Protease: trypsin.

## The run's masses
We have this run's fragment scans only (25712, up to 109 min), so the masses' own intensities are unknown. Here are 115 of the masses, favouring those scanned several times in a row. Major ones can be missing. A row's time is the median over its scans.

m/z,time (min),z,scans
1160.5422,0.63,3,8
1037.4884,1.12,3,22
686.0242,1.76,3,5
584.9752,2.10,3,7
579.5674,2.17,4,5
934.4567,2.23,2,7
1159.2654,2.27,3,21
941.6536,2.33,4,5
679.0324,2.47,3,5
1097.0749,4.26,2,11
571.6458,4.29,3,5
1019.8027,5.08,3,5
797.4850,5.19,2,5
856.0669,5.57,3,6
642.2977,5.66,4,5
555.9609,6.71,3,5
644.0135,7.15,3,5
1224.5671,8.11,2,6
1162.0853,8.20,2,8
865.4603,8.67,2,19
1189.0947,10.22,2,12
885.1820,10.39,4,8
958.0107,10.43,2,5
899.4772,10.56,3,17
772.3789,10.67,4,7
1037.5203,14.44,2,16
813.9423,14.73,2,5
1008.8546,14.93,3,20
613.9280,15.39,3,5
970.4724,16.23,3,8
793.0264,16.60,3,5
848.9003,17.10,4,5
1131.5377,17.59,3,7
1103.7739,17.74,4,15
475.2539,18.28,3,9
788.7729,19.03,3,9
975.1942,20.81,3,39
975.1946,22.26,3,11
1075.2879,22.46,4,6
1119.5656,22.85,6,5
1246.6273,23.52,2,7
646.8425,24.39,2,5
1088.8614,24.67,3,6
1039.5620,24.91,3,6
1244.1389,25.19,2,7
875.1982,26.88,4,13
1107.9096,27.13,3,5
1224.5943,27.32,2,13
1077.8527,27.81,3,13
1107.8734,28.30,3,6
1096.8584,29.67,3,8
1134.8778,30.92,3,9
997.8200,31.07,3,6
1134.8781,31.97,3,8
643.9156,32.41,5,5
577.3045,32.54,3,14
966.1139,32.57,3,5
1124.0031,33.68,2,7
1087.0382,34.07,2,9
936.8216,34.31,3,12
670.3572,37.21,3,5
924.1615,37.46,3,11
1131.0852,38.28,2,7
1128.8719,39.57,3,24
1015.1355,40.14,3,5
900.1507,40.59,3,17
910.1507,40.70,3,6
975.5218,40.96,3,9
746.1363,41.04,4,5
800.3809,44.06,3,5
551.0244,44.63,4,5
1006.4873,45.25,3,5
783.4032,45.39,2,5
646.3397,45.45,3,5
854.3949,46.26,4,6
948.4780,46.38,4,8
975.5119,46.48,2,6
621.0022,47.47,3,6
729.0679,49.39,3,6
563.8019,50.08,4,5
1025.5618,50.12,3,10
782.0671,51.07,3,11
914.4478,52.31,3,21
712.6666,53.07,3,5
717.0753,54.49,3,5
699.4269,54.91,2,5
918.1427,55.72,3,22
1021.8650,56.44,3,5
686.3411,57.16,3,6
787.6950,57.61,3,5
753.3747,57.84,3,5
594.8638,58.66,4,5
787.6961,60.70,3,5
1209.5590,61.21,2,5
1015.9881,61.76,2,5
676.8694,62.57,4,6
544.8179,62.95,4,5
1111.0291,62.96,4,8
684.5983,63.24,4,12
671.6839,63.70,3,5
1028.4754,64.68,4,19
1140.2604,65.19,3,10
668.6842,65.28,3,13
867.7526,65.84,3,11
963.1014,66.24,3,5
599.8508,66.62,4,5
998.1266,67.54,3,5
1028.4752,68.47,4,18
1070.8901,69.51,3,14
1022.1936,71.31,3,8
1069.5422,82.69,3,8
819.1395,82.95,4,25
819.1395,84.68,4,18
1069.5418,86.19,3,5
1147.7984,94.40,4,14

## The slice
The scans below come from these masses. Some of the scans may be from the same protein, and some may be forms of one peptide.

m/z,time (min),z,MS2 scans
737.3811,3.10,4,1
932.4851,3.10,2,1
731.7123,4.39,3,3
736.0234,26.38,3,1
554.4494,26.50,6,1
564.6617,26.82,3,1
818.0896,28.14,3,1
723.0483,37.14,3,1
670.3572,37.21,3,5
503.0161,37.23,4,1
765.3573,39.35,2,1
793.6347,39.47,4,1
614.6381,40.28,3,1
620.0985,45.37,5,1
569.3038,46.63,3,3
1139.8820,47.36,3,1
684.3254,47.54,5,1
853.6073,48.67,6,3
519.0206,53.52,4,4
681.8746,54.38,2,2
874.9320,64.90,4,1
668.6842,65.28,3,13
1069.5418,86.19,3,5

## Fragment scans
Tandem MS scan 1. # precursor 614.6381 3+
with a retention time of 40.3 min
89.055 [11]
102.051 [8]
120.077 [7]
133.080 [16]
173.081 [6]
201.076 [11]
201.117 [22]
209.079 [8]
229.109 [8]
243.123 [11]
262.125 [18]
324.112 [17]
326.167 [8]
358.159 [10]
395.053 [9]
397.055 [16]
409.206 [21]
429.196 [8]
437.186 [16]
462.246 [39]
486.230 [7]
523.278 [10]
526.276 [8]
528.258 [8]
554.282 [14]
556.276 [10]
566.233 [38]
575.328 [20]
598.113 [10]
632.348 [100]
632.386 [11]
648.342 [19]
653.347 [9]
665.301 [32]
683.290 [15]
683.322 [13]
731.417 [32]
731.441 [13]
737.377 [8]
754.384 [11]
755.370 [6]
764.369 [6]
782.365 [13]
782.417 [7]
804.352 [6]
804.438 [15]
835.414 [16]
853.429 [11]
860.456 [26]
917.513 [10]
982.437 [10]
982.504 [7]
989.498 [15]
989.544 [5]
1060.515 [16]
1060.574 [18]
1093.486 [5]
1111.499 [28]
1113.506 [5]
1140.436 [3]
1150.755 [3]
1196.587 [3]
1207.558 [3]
Annotation:
632.35  y6+
462.25  y4+
566.23  b5-H2O+
665.30  b6-H2O+
1111.50  b10+
860.46  y8+
575.33  y5+
1060.57  y10+
324.11  b3-H2O+
437.19  b4-H2O+
835.41  b8-H2O+
989.50  y9+
554.28  int(PDLEV)
731.44  y7+
683.32  b6+
754.38  a7+
853.43  b8+
358.16  int(DLE)
653.35  int(PDLEVV)
326.17  int(PDL)
429.20  int(VAEE)
102.05  a1+
782.42  b7+
982.50  b9+
764.37  b7-H2O+
1093.49  b10-H2O+
Candidate sequences: {"EPDLEVVAEEVGLSLDK": 0.99}

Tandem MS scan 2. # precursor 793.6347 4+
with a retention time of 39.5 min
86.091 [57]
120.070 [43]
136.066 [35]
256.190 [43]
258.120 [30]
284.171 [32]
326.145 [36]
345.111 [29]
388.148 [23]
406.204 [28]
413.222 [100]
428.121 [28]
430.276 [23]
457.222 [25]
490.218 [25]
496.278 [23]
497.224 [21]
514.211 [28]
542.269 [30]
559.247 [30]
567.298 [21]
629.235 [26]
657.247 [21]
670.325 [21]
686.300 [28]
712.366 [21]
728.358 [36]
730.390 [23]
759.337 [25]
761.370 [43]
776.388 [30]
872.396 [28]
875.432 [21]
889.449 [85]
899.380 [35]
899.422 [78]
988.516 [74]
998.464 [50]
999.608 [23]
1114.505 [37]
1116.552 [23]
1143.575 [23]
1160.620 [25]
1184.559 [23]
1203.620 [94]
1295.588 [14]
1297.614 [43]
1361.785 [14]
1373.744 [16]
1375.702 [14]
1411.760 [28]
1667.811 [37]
Annotation:
413.22  b3+
1203.62  y11+
889.45  y8+
899.42  b8+
988.52  y9+
998.46  b9+
256.19  a2+
1297.61  b12+
1667.81  b15+
542.27  b4+
872.40  y8-NH3+
1116.55  y10+
1184.56  b11+
670.33  b5+
1373.74  y13+
Candidate sequences: {"[Carbamidomethyl]-LLEEQGGDVDALIEQMGLSQVNDTEAIVK": 0.35}

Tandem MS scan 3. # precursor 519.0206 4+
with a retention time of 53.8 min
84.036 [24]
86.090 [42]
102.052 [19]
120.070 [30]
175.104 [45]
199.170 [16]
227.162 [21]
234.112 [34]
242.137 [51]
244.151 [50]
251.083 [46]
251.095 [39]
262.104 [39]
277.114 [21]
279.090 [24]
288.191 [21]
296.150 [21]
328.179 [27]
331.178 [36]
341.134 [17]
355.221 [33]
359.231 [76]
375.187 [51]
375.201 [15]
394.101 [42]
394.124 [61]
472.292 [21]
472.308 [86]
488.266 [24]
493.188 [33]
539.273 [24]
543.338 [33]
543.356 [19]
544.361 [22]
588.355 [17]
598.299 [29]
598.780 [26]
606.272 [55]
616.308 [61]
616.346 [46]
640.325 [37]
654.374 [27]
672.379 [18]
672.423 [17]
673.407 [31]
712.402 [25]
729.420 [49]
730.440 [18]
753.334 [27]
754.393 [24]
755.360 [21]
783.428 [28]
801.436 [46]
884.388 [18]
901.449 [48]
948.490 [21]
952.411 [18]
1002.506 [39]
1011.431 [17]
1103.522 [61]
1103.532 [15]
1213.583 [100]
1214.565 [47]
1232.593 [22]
Annotation:
1213.58  y11-H2O+
616.31  y11++
729.42  b6+
901.45  y8+
1214.57  y11-NH3+
616.35  b5+
1002.51  y9+
640.33  y6+
712.40  b6-NH3+
754.39  y7+
539.27  y5+
588.36  a5+
375.20  b3+
1103.53  y10+
Candidate sequences: {"NFLLQILQTTFNTHASPK": 0.99}

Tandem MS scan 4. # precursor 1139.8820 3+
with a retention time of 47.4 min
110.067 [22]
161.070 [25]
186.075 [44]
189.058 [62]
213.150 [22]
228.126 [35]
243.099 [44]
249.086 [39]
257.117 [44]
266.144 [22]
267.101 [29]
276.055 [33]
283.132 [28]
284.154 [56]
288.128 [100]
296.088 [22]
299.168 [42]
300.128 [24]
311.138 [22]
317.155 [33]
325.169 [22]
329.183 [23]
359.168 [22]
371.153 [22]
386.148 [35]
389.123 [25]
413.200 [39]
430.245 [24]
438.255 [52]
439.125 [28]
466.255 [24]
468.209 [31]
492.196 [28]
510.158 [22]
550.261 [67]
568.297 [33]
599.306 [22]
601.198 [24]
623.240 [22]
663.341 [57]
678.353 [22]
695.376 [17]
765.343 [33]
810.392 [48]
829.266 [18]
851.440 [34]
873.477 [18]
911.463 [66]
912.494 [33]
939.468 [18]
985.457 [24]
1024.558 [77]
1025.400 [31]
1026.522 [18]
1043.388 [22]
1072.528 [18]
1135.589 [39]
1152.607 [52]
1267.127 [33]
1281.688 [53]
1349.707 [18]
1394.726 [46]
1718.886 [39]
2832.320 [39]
Annotation:
288.13  b3+
1024.56  y8+
550.26  y4+
911.46  y7+
663.34  y5+
1281.69  y10+
1152.61  y9+
810.39  y6+
1394.73  y11+
257.12  int(GQA)
299.17  int(LGQ)
413.20  y3+
2832.32  y23+
1135.59  y9-NH3+
1718.89  y14+
851.44  y14-NH3++
568.30  b6-H2O+
1267.13  y20++
439.13  int(DC[Carbamidomethyl]Y)
492.20  int(FENT)
161.07  a2+
110.07  H immonium
Candidate sequences: {"GMVLGQALDC[Carbamidomethyl]YFENTPLNLEQLTFLHEHK": 0.90}

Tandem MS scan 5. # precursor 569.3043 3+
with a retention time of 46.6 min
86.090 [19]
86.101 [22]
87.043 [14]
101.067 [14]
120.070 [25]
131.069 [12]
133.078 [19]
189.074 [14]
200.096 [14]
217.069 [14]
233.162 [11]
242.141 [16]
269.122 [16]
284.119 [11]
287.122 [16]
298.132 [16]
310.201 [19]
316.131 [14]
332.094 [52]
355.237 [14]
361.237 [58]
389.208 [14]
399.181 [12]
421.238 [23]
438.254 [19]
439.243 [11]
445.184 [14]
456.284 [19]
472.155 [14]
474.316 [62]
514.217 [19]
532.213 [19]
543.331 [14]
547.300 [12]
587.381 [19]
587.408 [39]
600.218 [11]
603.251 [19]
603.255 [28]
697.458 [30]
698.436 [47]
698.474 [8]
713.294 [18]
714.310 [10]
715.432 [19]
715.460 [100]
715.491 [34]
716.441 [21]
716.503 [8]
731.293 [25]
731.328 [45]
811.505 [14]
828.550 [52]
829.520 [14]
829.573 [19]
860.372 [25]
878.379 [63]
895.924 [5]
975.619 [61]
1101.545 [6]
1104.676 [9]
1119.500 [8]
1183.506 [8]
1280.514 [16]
Annotation:
715.46  y6+
878.38  b8+
474.32  y4+
975.62  y8+
361.24  y3+
332.09  b3+
828.55  y7+
698.44  y6-NH3+
731.33  b7+
587.41  y5+
697.46  y6-H2O+
603.26  b6+
860.37  b8-H2O+
514.22  b5-H2O+
532.21  b5+
713.29  b7-H2O+
445.18  b4+
543.33  y9-H2O++
811.51  y7-NH3+
101.07  Q immonium
389.21  int(QFL)
714.31  b7-NH3+
1119.50  b10+
1101.55  b10-H2O+
Candidate sequences: {"TDDLSAQFLQIITLK": 0.99}

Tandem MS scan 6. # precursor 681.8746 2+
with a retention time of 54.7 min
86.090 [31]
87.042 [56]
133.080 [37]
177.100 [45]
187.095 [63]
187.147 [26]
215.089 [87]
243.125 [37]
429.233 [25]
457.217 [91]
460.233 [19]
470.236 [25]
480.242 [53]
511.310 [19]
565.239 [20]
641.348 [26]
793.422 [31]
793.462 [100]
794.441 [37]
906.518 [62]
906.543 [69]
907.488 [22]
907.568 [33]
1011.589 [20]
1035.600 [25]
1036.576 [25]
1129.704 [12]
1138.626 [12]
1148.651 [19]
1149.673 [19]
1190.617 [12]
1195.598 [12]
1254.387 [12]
Annotation:
793.46  y7+
457.22  b4+
906.54  y8+
480.24  y4+
429.23  a4+
1035.60  y9+
1148.65  y10+
1149.67  y10+ 13C
Candidate sequences: {"DVLEIITVFSAR": 0.90}

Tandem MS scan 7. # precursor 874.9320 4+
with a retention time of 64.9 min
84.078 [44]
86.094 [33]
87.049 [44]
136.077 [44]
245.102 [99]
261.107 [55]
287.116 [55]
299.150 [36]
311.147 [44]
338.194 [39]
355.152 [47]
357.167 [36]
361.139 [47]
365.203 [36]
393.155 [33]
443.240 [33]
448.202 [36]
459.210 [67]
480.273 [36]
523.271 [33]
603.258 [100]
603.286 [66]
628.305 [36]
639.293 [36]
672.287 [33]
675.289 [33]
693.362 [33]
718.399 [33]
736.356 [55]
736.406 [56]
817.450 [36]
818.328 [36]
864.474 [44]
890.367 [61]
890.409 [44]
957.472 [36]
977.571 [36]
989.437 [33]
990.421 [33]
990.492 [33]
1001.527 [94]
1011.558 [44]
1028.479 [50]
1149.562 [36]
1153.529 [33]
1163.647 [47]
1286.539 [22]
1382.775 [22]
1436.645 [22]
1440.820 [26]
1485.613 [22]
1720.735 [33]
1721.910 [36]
Annotation: no ion series assigned
Candidate sequences: no peptide assigned

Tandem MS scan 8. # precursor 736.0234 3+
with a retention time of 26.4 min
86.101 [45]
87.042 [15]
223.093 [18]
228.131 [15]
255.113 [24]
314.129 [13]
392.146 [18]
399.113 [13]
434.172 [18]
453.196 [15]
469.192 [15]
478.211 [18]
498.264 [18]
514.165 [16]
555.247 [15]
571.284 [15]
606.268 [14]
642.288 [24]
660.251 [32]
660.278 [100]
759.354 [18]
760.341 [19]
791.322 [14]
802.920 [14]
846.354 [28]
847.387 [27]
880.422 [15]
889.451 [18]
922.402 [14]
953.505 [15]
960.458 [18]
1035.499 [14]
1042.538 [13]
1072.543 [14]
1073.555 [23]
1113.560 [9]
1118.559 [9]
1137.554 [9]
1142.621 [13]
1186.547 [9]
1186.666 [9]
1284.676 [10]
Annotation: no ion series assigned
Candidate sequences: unknown

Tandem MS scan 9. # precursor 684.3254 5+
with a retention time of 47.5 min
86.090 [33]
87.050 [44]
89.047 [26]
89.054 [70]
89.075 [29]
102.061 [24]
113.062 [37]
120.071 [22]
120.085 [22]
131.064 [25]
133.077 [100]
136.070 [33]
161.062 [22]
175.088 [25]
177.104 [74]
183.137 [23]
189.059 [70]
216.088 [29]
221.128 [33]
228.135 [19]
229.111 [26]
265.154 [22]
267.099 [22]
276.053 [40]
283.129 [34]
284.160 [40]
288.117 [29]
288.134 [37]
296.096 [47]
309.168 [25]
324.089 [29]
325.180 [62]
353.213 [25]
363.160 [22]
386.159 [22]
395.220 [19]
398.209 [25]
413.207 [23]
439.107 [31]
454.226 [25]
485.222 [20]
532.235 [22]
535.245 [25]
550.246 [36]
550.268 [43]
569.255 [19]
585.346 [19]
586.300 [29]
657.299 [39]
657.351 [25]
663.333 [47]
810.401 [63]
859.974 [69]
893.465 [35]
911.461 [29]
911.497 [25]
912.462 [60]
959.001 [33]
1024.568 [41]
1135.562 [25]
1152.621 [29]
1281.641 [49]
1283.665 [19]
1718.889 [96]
Same neutral mass as scan 4, at another charge and at about the same time. Recurring here: scan 4's y3+, y4+, y5+, y6+, y7+, y8+, y9+ and y14+.
Annotation:
1718.89  y14+
859.97  y14++
810.40  y6+
325.18  int(PLN)
1281.64  y10+
663.33  y5+
550.27  y4+
1024.57  y8+
284.16  y2+
288.13  b3+
893.47  y7-H2O+
959.00  y16-NH3++
1152.62  y9+
586.30  b6+
911.46  y7+
398.21  int(FLH)
657.35  b7+
1135.56  y9-NH3+
413.21  y3+
532.24  y4-H2O+
485.22  int(NLEQ)
569.26  b6-NH3+
Candidate sequences: {"GMVLGQALDC[Carbamidomethyl]YFENTPLNLEQLTFLHEHK": 0.90}

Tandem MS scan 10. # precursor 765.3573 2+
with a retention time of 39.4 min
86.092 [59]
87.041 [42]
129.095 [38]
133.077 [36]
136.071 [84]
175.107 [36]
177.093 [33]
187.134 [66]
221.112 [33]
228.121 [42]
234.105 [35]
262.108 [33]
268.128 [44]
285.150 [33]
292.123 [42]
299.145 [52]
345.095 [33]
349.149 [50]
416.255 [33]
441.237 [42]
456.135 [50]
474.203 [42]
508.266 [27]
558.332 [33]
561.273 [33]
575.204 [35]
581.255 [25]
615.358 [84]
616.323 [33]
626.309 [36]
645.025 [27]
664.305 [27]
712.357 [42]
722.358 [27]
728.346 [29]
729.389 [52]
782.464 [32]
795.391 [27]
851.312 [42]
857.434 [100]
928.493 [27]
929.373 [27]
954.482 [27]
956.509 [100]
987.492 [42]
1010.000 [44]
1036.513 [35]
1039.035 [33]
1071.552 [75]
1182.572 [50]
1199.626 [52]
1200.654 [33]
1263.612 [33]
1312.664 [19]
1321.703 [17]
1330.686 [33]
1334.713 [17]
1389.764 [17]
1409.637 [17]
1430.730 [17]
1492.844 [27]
Annotation: no ion series assigned
Candidate sequences: no confident match

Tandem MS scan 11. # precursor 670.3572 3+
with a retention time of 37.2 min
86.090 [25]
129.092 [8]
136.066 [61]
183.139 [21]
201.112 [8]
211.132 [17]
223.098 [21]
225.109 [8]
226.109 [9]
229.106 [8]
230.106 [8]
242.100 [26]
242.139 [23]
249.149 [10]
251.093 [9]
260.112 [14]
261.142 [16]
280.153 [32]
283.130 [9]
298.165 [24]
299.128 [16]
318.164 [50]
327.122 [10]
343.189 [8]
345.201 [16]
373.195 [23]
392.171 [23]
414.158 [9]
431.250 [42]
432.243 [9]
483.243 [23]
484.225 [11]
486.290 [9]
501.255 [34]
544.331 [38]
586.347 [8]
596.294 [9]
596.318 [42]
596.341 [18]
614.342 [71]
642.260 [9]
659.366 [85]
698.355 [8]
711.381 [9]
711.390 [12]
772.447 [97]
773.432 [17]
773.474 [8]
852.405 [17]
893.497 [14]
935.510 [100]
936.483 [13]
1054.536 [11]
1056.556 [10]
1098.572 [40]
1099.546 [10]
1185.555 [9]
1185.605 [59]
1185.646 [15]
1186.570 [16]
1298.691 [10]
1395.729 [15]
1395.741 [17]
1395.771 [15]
Annotation:
935.51  y8+
772.45  y7+
659.37  y6+
614.34  b6+
1185.61  y10+
318.16  y3+
431.25  y4+
1098.57  y9+
544.33  y5+
501.26  b5+
242.14  b2+
392.17  int(YLD)
483.24  b5-H2O+
596.34  b6-H2O+
1395.74  y12+
893.50  b9-H2O+
711.39  b7+
484.23  b5-NH3+
1056.56  b10-H2O+
1298.69  y11+
414.16  int(SYY)
698.36  y12++
586.35  a6+
343.19  b3+
Candidate sequences: {"LQTSAIPLSYYLDILGNK": 0.99}

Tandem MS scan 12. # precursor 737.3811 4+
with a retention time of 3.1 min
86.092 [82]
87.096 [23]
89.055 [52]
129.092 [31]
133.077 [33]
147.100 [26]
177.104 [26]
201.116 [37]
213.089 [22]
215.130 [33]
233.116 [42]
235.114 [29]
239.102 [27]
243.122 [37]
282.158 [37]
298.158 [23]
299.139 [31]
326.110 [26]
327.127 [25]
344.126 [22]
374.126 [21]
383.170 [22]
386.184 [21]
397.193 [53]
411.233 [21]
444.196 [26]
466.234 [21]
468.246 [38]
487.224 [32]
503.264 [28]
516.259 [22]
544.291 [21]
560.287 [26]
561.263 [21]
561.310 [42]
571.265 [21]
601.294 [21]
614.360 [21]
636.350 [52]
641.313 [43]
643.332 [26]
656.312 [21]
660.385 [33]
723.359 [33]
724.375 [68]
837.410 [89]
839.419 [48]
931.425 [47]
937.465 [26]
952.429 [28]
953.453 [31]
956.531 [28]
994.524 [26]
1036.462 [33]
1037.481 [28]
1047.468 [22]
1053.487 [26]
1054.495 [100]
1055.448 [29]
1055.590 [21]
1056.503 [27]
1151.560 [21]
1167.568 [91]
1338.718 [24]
Annotation: no ion series assigned
Candidate sequences: unknown

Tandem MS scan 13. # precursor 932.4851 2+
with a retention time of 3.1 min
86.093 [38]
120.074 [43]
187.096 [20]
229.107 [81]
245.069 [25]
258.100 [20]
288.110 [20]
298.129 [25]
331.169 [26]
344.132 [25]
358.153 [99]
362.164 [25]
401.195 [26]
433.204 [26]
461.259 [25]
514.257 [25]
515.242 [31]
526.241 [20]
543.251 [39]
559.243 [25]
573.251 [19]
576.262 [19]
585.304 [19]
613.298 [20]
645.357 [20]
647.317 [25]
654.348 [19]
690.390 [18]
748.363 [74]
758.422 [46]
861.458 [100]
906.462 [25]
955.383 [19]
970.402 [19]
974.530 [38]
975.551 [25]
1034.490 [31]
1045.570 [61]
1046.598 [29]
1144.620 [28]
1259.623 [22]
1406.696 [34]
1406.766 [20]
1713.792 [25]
Annotation:
861.46  y8+
358.15  b3+
229.11  b2+
748.36  y7+
1045.57  y10+
86.09  L/I immonium
974.53  y9+
1144.62  y11+
401.20  int(ITGE)
433.20  int(FDVA)
344.13  int(DEV)
362.16  int(VFD)
461.26  y4+
647.32  y6+
1259.62  y12+
288.11  int(TGE)
1406.77  y13+
Candidate sequences: {"IDEVFDVAIITGELNSK as its M+1 isotope": 0.99}

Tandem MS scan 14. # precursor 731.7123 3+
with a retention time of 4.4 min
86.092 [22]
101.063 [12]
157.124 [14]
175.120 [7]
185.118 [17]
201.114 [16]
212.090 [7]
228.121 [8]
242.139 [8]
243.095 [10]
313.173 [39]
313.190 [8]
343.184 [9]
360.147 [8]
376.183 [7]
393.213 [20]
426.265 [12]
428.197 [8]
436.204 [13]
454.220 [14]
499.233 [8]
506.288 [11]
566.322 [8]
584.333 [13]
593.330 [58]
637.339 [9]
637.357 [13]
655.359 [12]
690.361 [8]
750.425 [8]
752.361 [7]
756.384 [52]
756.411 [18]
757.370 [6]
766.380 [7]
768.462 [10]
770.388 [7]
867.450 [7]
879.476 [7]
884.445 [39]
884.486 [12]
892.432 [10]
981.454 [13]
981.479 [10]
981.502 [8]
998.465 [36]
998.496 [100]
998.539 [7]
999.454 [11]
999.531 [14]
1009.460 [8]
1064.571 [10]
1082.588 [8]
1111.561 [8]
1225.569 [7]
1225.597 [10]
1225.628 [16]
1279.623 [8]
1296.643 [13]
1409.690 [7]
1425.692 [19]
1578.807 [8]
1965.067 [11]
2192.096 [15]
Annotation:
998.50  y8+
593.33  y5+
884.45  y7+
393.21  y3+
1425.69  y12+
756.41  y6+
1225.63  y10+
637.36  b7-H2O+
584.33  b6+
1296.64  y11+
655.36  b7+
426.27  b4+
506.29  y4+
1064.57  b11-H2O+
768.46  b8+
981.48  y8-NH3+
750.43  b8-H2O+
1111.56  y9+
1279.62  y11-NH3+
1082.59  b11+
313.19  b3+
566.32  b6-H2O+
867.45  y7-NH3+
376.18  y3-NH3+
175.12  y1+
879.48  b9-H2O+
Candidate sequences: {"AIQLGTAIEANINQYSIFAR": 0.50, "AIQLGTAIEANINQYSLFAR": 0.50}
The sequence fits with Ile and with Leu.

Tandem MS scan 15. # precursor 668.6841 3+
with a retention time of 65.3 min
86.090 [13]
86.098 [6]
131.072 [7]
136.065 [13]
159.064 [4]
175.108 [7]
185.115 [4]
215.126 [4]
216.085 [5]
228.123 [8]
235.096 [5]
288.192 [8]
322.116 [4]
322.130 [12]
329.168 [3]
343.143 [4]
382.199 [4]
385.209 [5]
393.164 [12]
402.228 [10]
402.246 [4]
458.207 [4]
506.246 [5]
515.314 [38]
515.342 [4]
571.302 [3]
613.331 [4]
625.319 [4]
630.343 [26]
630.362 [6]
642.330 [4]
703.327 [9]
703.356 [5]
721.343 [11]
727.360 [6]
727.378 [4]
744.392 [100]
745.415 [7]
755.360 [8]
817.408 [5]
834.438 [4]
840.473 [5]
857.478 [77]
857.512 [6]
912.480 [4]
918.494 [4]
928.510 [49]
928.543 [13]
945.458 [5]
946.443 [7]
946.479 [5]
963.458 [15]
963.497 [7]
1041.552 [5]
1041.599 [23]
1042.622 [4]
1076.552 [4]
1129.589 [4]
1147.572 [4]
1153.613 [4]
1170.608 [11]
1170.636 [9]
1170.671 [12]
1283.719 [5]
Annotation:
928.51  b9+
1170.64  b11+
86.10  L/I immonium
703.36  y7-H2O+
817.41  y8-NH3+
1283.72  b12+
1153.61  b11-NH3+
834.44  y8+
Candidate sequences: {"LKAENTGLTNKITGLSTDK": 0.60}

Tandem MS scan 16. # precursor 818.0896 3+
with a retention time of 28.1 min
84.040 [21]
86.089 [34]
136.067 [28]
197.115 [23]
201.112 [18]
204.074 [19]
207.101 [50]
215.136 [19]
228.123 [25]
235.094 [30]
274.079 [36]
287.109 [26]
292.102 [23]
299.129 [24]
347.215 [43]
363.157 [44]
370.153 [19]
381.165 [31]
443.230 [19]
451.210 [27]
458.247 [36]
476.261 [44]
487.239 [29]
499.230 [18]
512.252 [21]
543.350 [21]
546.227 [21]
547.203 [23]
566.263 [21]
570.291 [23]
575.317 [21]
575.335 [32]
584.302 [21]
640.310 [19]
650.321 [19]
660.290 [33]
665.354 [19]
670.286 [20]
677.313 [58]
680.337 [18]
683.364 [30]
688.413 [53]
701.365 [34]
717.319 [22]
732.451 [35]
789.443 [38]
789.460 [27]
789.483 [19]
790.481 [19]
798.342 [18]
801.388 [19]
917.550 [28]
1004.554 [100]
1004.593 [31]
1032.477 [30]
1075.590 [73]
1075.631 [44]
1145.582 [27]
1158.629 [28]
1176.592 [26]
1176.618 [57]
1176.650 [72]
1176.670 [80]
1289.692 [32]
Annotation:
1004.55  y9+
1075.59  y10+
1176.65  y11+
677.31  b6+
688.41  y6+
476.26  y4+
363.16  b3+
347.22  y3+
458.25  y4-H2O+
660.29  b6-NH3+
1289.69  y12+
575.34  y5+
1032.48  b11-H2O+
917.55  y8+
1158.63  y11-H2O+
789.46  y7+
1145.58  b12-H2O+
547.20  b5-NH3+
717.32  b7-NH3+
546.23  b5-H2O+
84.04  E-H2O immonium
215.14  int(IT)
Candidate sequences: {"AYQSNIGGATSLITASQTLVESLK": 0.85}

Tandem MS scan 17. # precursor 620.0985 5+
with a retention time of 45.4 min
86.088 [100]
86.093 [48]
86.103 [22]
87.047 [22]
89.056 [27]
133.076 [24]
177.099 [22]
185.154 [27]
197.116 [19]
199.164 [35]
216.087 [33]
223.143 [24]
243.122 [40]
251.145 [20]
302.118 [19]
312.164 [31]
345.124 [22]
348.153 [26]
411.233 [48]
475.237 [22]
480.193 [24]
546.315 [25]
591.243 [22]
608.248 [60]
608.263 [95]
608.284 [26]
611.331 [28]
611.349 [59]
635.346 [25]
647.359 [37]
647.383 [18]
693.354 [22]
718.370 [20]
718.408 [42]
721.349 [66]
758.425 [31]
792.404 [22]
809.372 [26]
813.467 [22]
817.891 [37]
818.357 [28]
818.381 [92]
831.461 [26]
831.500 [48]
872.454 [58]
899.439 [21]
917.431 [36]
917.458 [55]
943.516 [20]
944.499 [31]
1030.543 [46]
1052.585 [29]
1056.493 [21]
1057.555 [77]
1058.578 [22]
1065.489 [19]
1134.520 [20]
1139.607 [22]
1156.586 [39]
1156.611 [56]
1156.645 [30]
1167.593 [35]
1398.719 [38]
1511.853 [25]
Annotation:
1057.56  y9+
721.35  b6+
611.35  y5+
872.45  y7+
1156.61  y10+
86.09  L/I immonium
411.23  y3+
1398.72  y12+
312.16  y2+
758.43  y6+
348.15  b3-H2O+
608.28  b5+
635.35  y11++
1511.85  y13+
792.40  y21+++
591.24  b5-NH3+
1139.61  y10-NH3+
693.35  a6+
1134.52  b10-H2O+
251.15  b2+
943.52  y8+
1065.49  b9+
Candidate sequences: {"HIDNQISQESVDSMIEIVNANFSLVHR as its M+1 isotope": 0.90}

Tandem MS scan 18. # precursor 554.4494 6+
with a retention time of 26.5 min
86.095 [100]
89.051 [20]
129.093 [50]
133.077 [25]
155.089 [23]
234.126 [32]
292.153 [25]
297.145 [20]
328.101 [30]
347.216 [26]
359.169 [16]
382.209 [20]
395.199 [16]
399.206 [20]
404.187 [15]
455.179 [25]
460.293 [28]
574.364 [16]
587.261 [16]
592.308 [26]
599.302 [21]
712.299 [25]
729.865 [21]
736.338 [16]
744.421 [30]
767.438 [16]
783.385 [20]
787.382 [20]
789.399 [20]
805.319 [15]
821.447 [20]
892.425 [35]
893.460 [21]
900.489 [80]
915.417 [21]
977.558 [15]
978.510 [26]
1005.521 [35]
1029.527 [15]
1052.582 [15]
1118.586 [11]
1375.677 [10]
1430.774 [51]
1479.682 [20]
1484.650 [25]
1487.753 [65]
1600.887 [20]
Annotation:
86.10  L/I immonium
900.49  y8+
1487.75  y14+
1430.77  y13+
892.43  b9+
1005.52  b10+
744.42  y14++
460.29  y4+
347.22  y3+
599.30  b6+
729.87  b15-H2O++
399.21  b4+
787.38  b16-NH3++
1479.68  b29-NH3++
1600.89  y15+
359.17  int(NMI)
1029.53  y19-H2O++
1118.59  b11+
Candidate sequences: {"LGVEAEVHGIIGATENMIGPAAYKPDDILISK": 0.90}

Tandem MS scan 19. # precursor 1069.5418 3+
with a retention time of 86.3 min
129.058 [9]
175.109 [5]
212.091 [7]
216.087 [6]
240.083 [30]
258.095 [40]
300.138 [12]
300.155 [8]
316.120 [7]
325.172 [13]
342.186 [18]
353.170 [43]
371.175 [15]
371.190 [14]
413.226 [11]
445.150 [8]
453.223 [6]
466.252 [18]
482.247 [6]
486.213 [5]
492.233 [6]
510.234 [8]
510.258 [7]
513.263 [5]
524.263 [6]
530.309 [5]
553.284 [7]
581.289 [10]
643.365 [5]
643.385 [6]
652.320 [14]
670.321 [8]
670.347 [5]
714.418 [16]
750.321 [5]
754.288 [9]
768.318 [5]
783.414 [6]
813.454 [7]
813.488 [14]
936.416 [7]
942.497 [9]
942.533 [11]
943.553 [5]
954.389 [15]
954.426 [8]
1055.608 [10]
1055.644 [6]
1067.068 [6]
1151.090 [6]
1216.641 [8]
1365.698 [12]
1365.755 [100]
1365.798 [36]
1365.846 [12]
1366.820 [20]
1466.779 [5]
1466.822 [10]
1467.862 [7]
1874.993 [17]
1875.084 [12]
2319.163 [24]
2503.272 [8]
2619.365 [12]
Annotation: no ion series assigned
Candidate sequences: no confident match

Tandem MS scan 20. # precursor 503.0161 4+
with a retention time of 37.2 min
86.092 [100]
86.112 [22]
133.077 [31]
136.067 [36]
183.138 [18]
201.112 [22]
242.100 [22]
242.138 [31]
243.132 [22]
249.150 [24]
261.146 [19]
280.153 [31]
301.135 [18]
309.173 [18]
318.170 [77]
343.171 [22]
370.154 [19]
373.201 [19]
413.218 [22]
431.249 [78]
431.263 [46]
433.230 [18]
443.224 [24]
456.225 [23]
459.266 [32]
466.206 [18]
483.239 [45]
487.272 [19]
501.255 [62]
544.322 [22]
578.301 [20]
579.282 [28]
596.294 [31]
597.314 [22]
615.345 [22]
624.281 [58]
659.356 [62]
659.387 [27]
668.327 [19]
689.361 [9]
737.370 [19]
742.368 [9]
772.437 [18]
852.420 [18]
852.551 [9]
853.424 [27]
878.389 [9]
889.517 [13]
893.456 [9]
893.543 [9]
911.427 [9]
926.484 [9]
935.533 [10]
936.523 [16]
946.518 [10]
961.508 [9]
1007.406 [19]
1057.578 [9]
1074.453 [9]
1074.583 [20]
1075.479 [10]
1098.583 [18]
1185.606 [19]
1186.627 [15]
Same neutral mass as scan 11, in a different charge state and at about the same time. Shared peaks include that scan's b5+, y3+, y7+, y9+ and y10+.
Annotation:
318.17  y3+
501.26  b5+
431.26  y4+
483.24  b5-H2O+
459.27  y8-H2O++
659.39  y6+
597.31  b6-NH3+
413.22  b4-NH3+
1074.58  b10+
261.15  y2+
373.20  int(TSAI)
1185.61  y10+
1098.58  y9+
772.44  y7+
1186.63  y10+ 13C
935.53  y8+
893.54  b9-H2O+
689.36  y12-H2O++
1057.58  b10-NH3+
Candidate sequences: {"LQTSAIPLSYYLDILGNK": 0.99}

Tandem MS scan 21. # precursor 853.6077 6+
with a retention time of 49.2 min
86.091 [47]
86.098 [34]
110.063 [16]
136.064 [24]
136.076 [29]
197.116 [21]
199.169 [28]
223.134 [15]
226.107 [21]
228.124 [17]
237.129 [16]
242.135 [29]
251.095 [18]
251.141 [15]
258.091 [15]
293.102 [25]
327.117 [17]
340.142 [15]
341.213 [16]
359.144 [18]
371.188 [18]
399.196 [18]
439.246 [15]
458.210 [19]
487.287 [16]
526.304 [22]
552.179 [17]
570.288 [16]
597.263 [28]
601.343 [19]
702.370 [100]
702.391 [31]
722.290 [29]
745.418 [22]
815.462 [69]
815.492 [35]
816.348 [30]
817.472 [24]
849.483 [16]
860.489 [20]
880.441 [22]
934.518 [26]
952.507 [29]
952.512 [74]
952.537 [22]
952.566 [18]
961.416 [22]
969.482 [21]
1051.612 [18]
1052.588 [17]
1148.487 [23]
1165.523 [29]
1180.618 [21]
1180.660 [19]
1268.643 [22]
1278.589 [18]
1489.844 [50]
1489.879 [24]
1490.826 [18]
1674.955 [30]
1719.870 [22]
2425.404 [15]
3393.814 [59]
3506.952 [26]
Annotation: no ion series assigned
Candidate sequences: not identified

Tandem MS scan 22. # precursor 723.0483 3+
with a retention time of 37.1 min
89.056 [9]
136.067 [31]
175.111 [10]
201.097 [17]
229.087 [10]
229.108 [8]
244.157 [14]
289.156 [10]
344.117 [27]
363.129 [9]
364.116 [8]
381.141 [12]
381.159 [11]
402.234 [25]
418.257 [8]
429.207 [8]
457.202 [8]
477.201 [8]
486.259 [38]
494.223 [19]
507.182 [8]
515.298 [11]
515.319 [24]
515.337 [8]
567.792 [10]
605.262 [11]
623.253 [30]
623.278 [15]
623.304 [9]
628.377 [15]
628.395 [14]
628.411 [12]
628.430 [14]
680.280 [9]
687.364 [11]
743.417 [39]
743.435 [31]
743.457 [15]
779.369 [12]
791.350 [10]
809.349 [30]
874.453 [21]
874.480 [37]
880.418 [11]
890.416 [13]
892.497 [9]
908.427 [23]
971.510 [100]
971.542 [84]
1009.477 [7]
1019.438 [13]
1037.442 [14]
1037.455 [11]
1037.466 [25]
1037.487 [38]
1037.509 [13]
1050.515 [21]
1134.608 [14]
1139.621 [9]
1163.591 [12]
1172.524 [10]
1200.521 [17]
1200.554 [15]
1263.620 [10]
Annotation: no ion series assigned
Candidate sequences: none found

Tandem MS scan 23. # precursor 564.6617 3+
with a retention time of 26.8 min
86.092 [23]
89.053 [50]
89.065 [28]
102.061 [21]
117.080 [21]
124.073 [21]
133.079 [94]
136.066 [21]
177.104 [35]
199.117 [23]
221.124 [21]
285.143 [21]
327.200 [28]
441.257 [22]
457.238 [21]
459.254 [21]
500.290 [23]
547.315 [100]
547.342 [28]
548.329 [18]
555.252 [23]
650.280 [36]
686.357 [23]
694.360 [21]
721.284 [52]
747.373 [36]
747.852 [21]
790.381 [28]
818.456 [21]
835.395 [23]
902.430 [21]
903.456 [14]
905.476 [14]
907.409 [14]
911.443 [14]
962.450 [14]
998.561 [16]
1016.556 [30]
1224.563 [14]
Annotation: no ion series assigned
Candidate sequences: unidentified

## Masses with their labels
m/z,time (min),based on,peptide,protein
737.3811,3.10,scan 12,unknown,-
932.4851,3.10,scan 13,IDEVFDVAIITGELNSK as its M+1 isotope,UDP-MurNac-pentapeptide presynthetase MurF (A0A1Q9J9S4)
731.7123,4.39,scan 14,AIQLGTAIEANINQYSIFAR (I or L uncertain),gatB
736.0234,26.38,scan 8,unknown,-
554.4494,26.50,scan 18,LGVEAEVHGIIGATENMIGPAAYKPDDILISK,pepA
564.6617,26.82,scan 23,unknown,-
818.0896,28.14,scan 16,AYQSNIGGATSLITASQTLVESLK,-
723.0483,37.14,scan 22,unknown,-
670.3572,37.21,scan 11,LQTSAIPLSYYLDILGNK,hopF
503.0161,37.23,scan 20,LQTSAIPLSYYLDILGNK,hopF
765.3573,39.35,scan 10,unknown,-
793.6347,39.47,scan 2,[Carbamidomethyl]-LLEEQGGDVDALIEQMGLSQVNDTEAIVK (only a guess),"gatB, if the peptide is right"
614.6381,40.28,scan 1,EPDLEVVAEEVGLSLDK,rpoD
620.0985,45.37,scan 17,HIDNQISQESVDSMIEIVNANFSLVHR as its M+1 isotope,M3 family oligoendopeptidase (A0ABD7CBI4)
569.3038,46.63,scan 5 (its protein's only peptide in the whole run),TDDLSAQFLQIITLK,mfd (rests on one peptide)
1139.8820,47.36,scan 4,GMVLGQALDC[Carbamidomethyl]YFENTPLNLEQLTFLHEHK,Polyprenyl synthetase family protein (A0AAE7ATG2)
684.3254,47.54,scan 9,GMVLGQALDC[Carbamidomethyl]YFENTPLNLEQLTFLHEHK,Polyprenyl synthetase family protein (A0AAE7ATG2)
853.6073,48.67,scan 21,unknown,-
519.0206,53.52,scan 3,NFLLQILQTTFNTHASPK,UDP-MurNac-pentapeptide presynthetase MurF (A0A1Q9J9S4)
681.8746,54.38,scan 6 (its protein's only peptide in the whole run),DVLEIITVFSAR,IS607 transposase (A0A024BYK2) (rests on one peptide)
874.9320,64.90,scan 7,unknown,-
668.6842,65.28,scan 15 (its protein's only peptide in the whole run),LKAENTGLTNKITGLSTDK (uncertain),"M protein (A0A7Z6V0X2), if the peptide is right (rests on one peptide)"
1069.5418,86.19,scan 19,unknown,-

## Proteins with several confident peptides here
- Scans 3 and 13: 2 peptides of UDP-MurNac-pentapeptide presynthetase MurF (BIZ48_04145, A0A1Q9J9S4). These scans cover residues 184-201 and 433-449 of its 493 residues.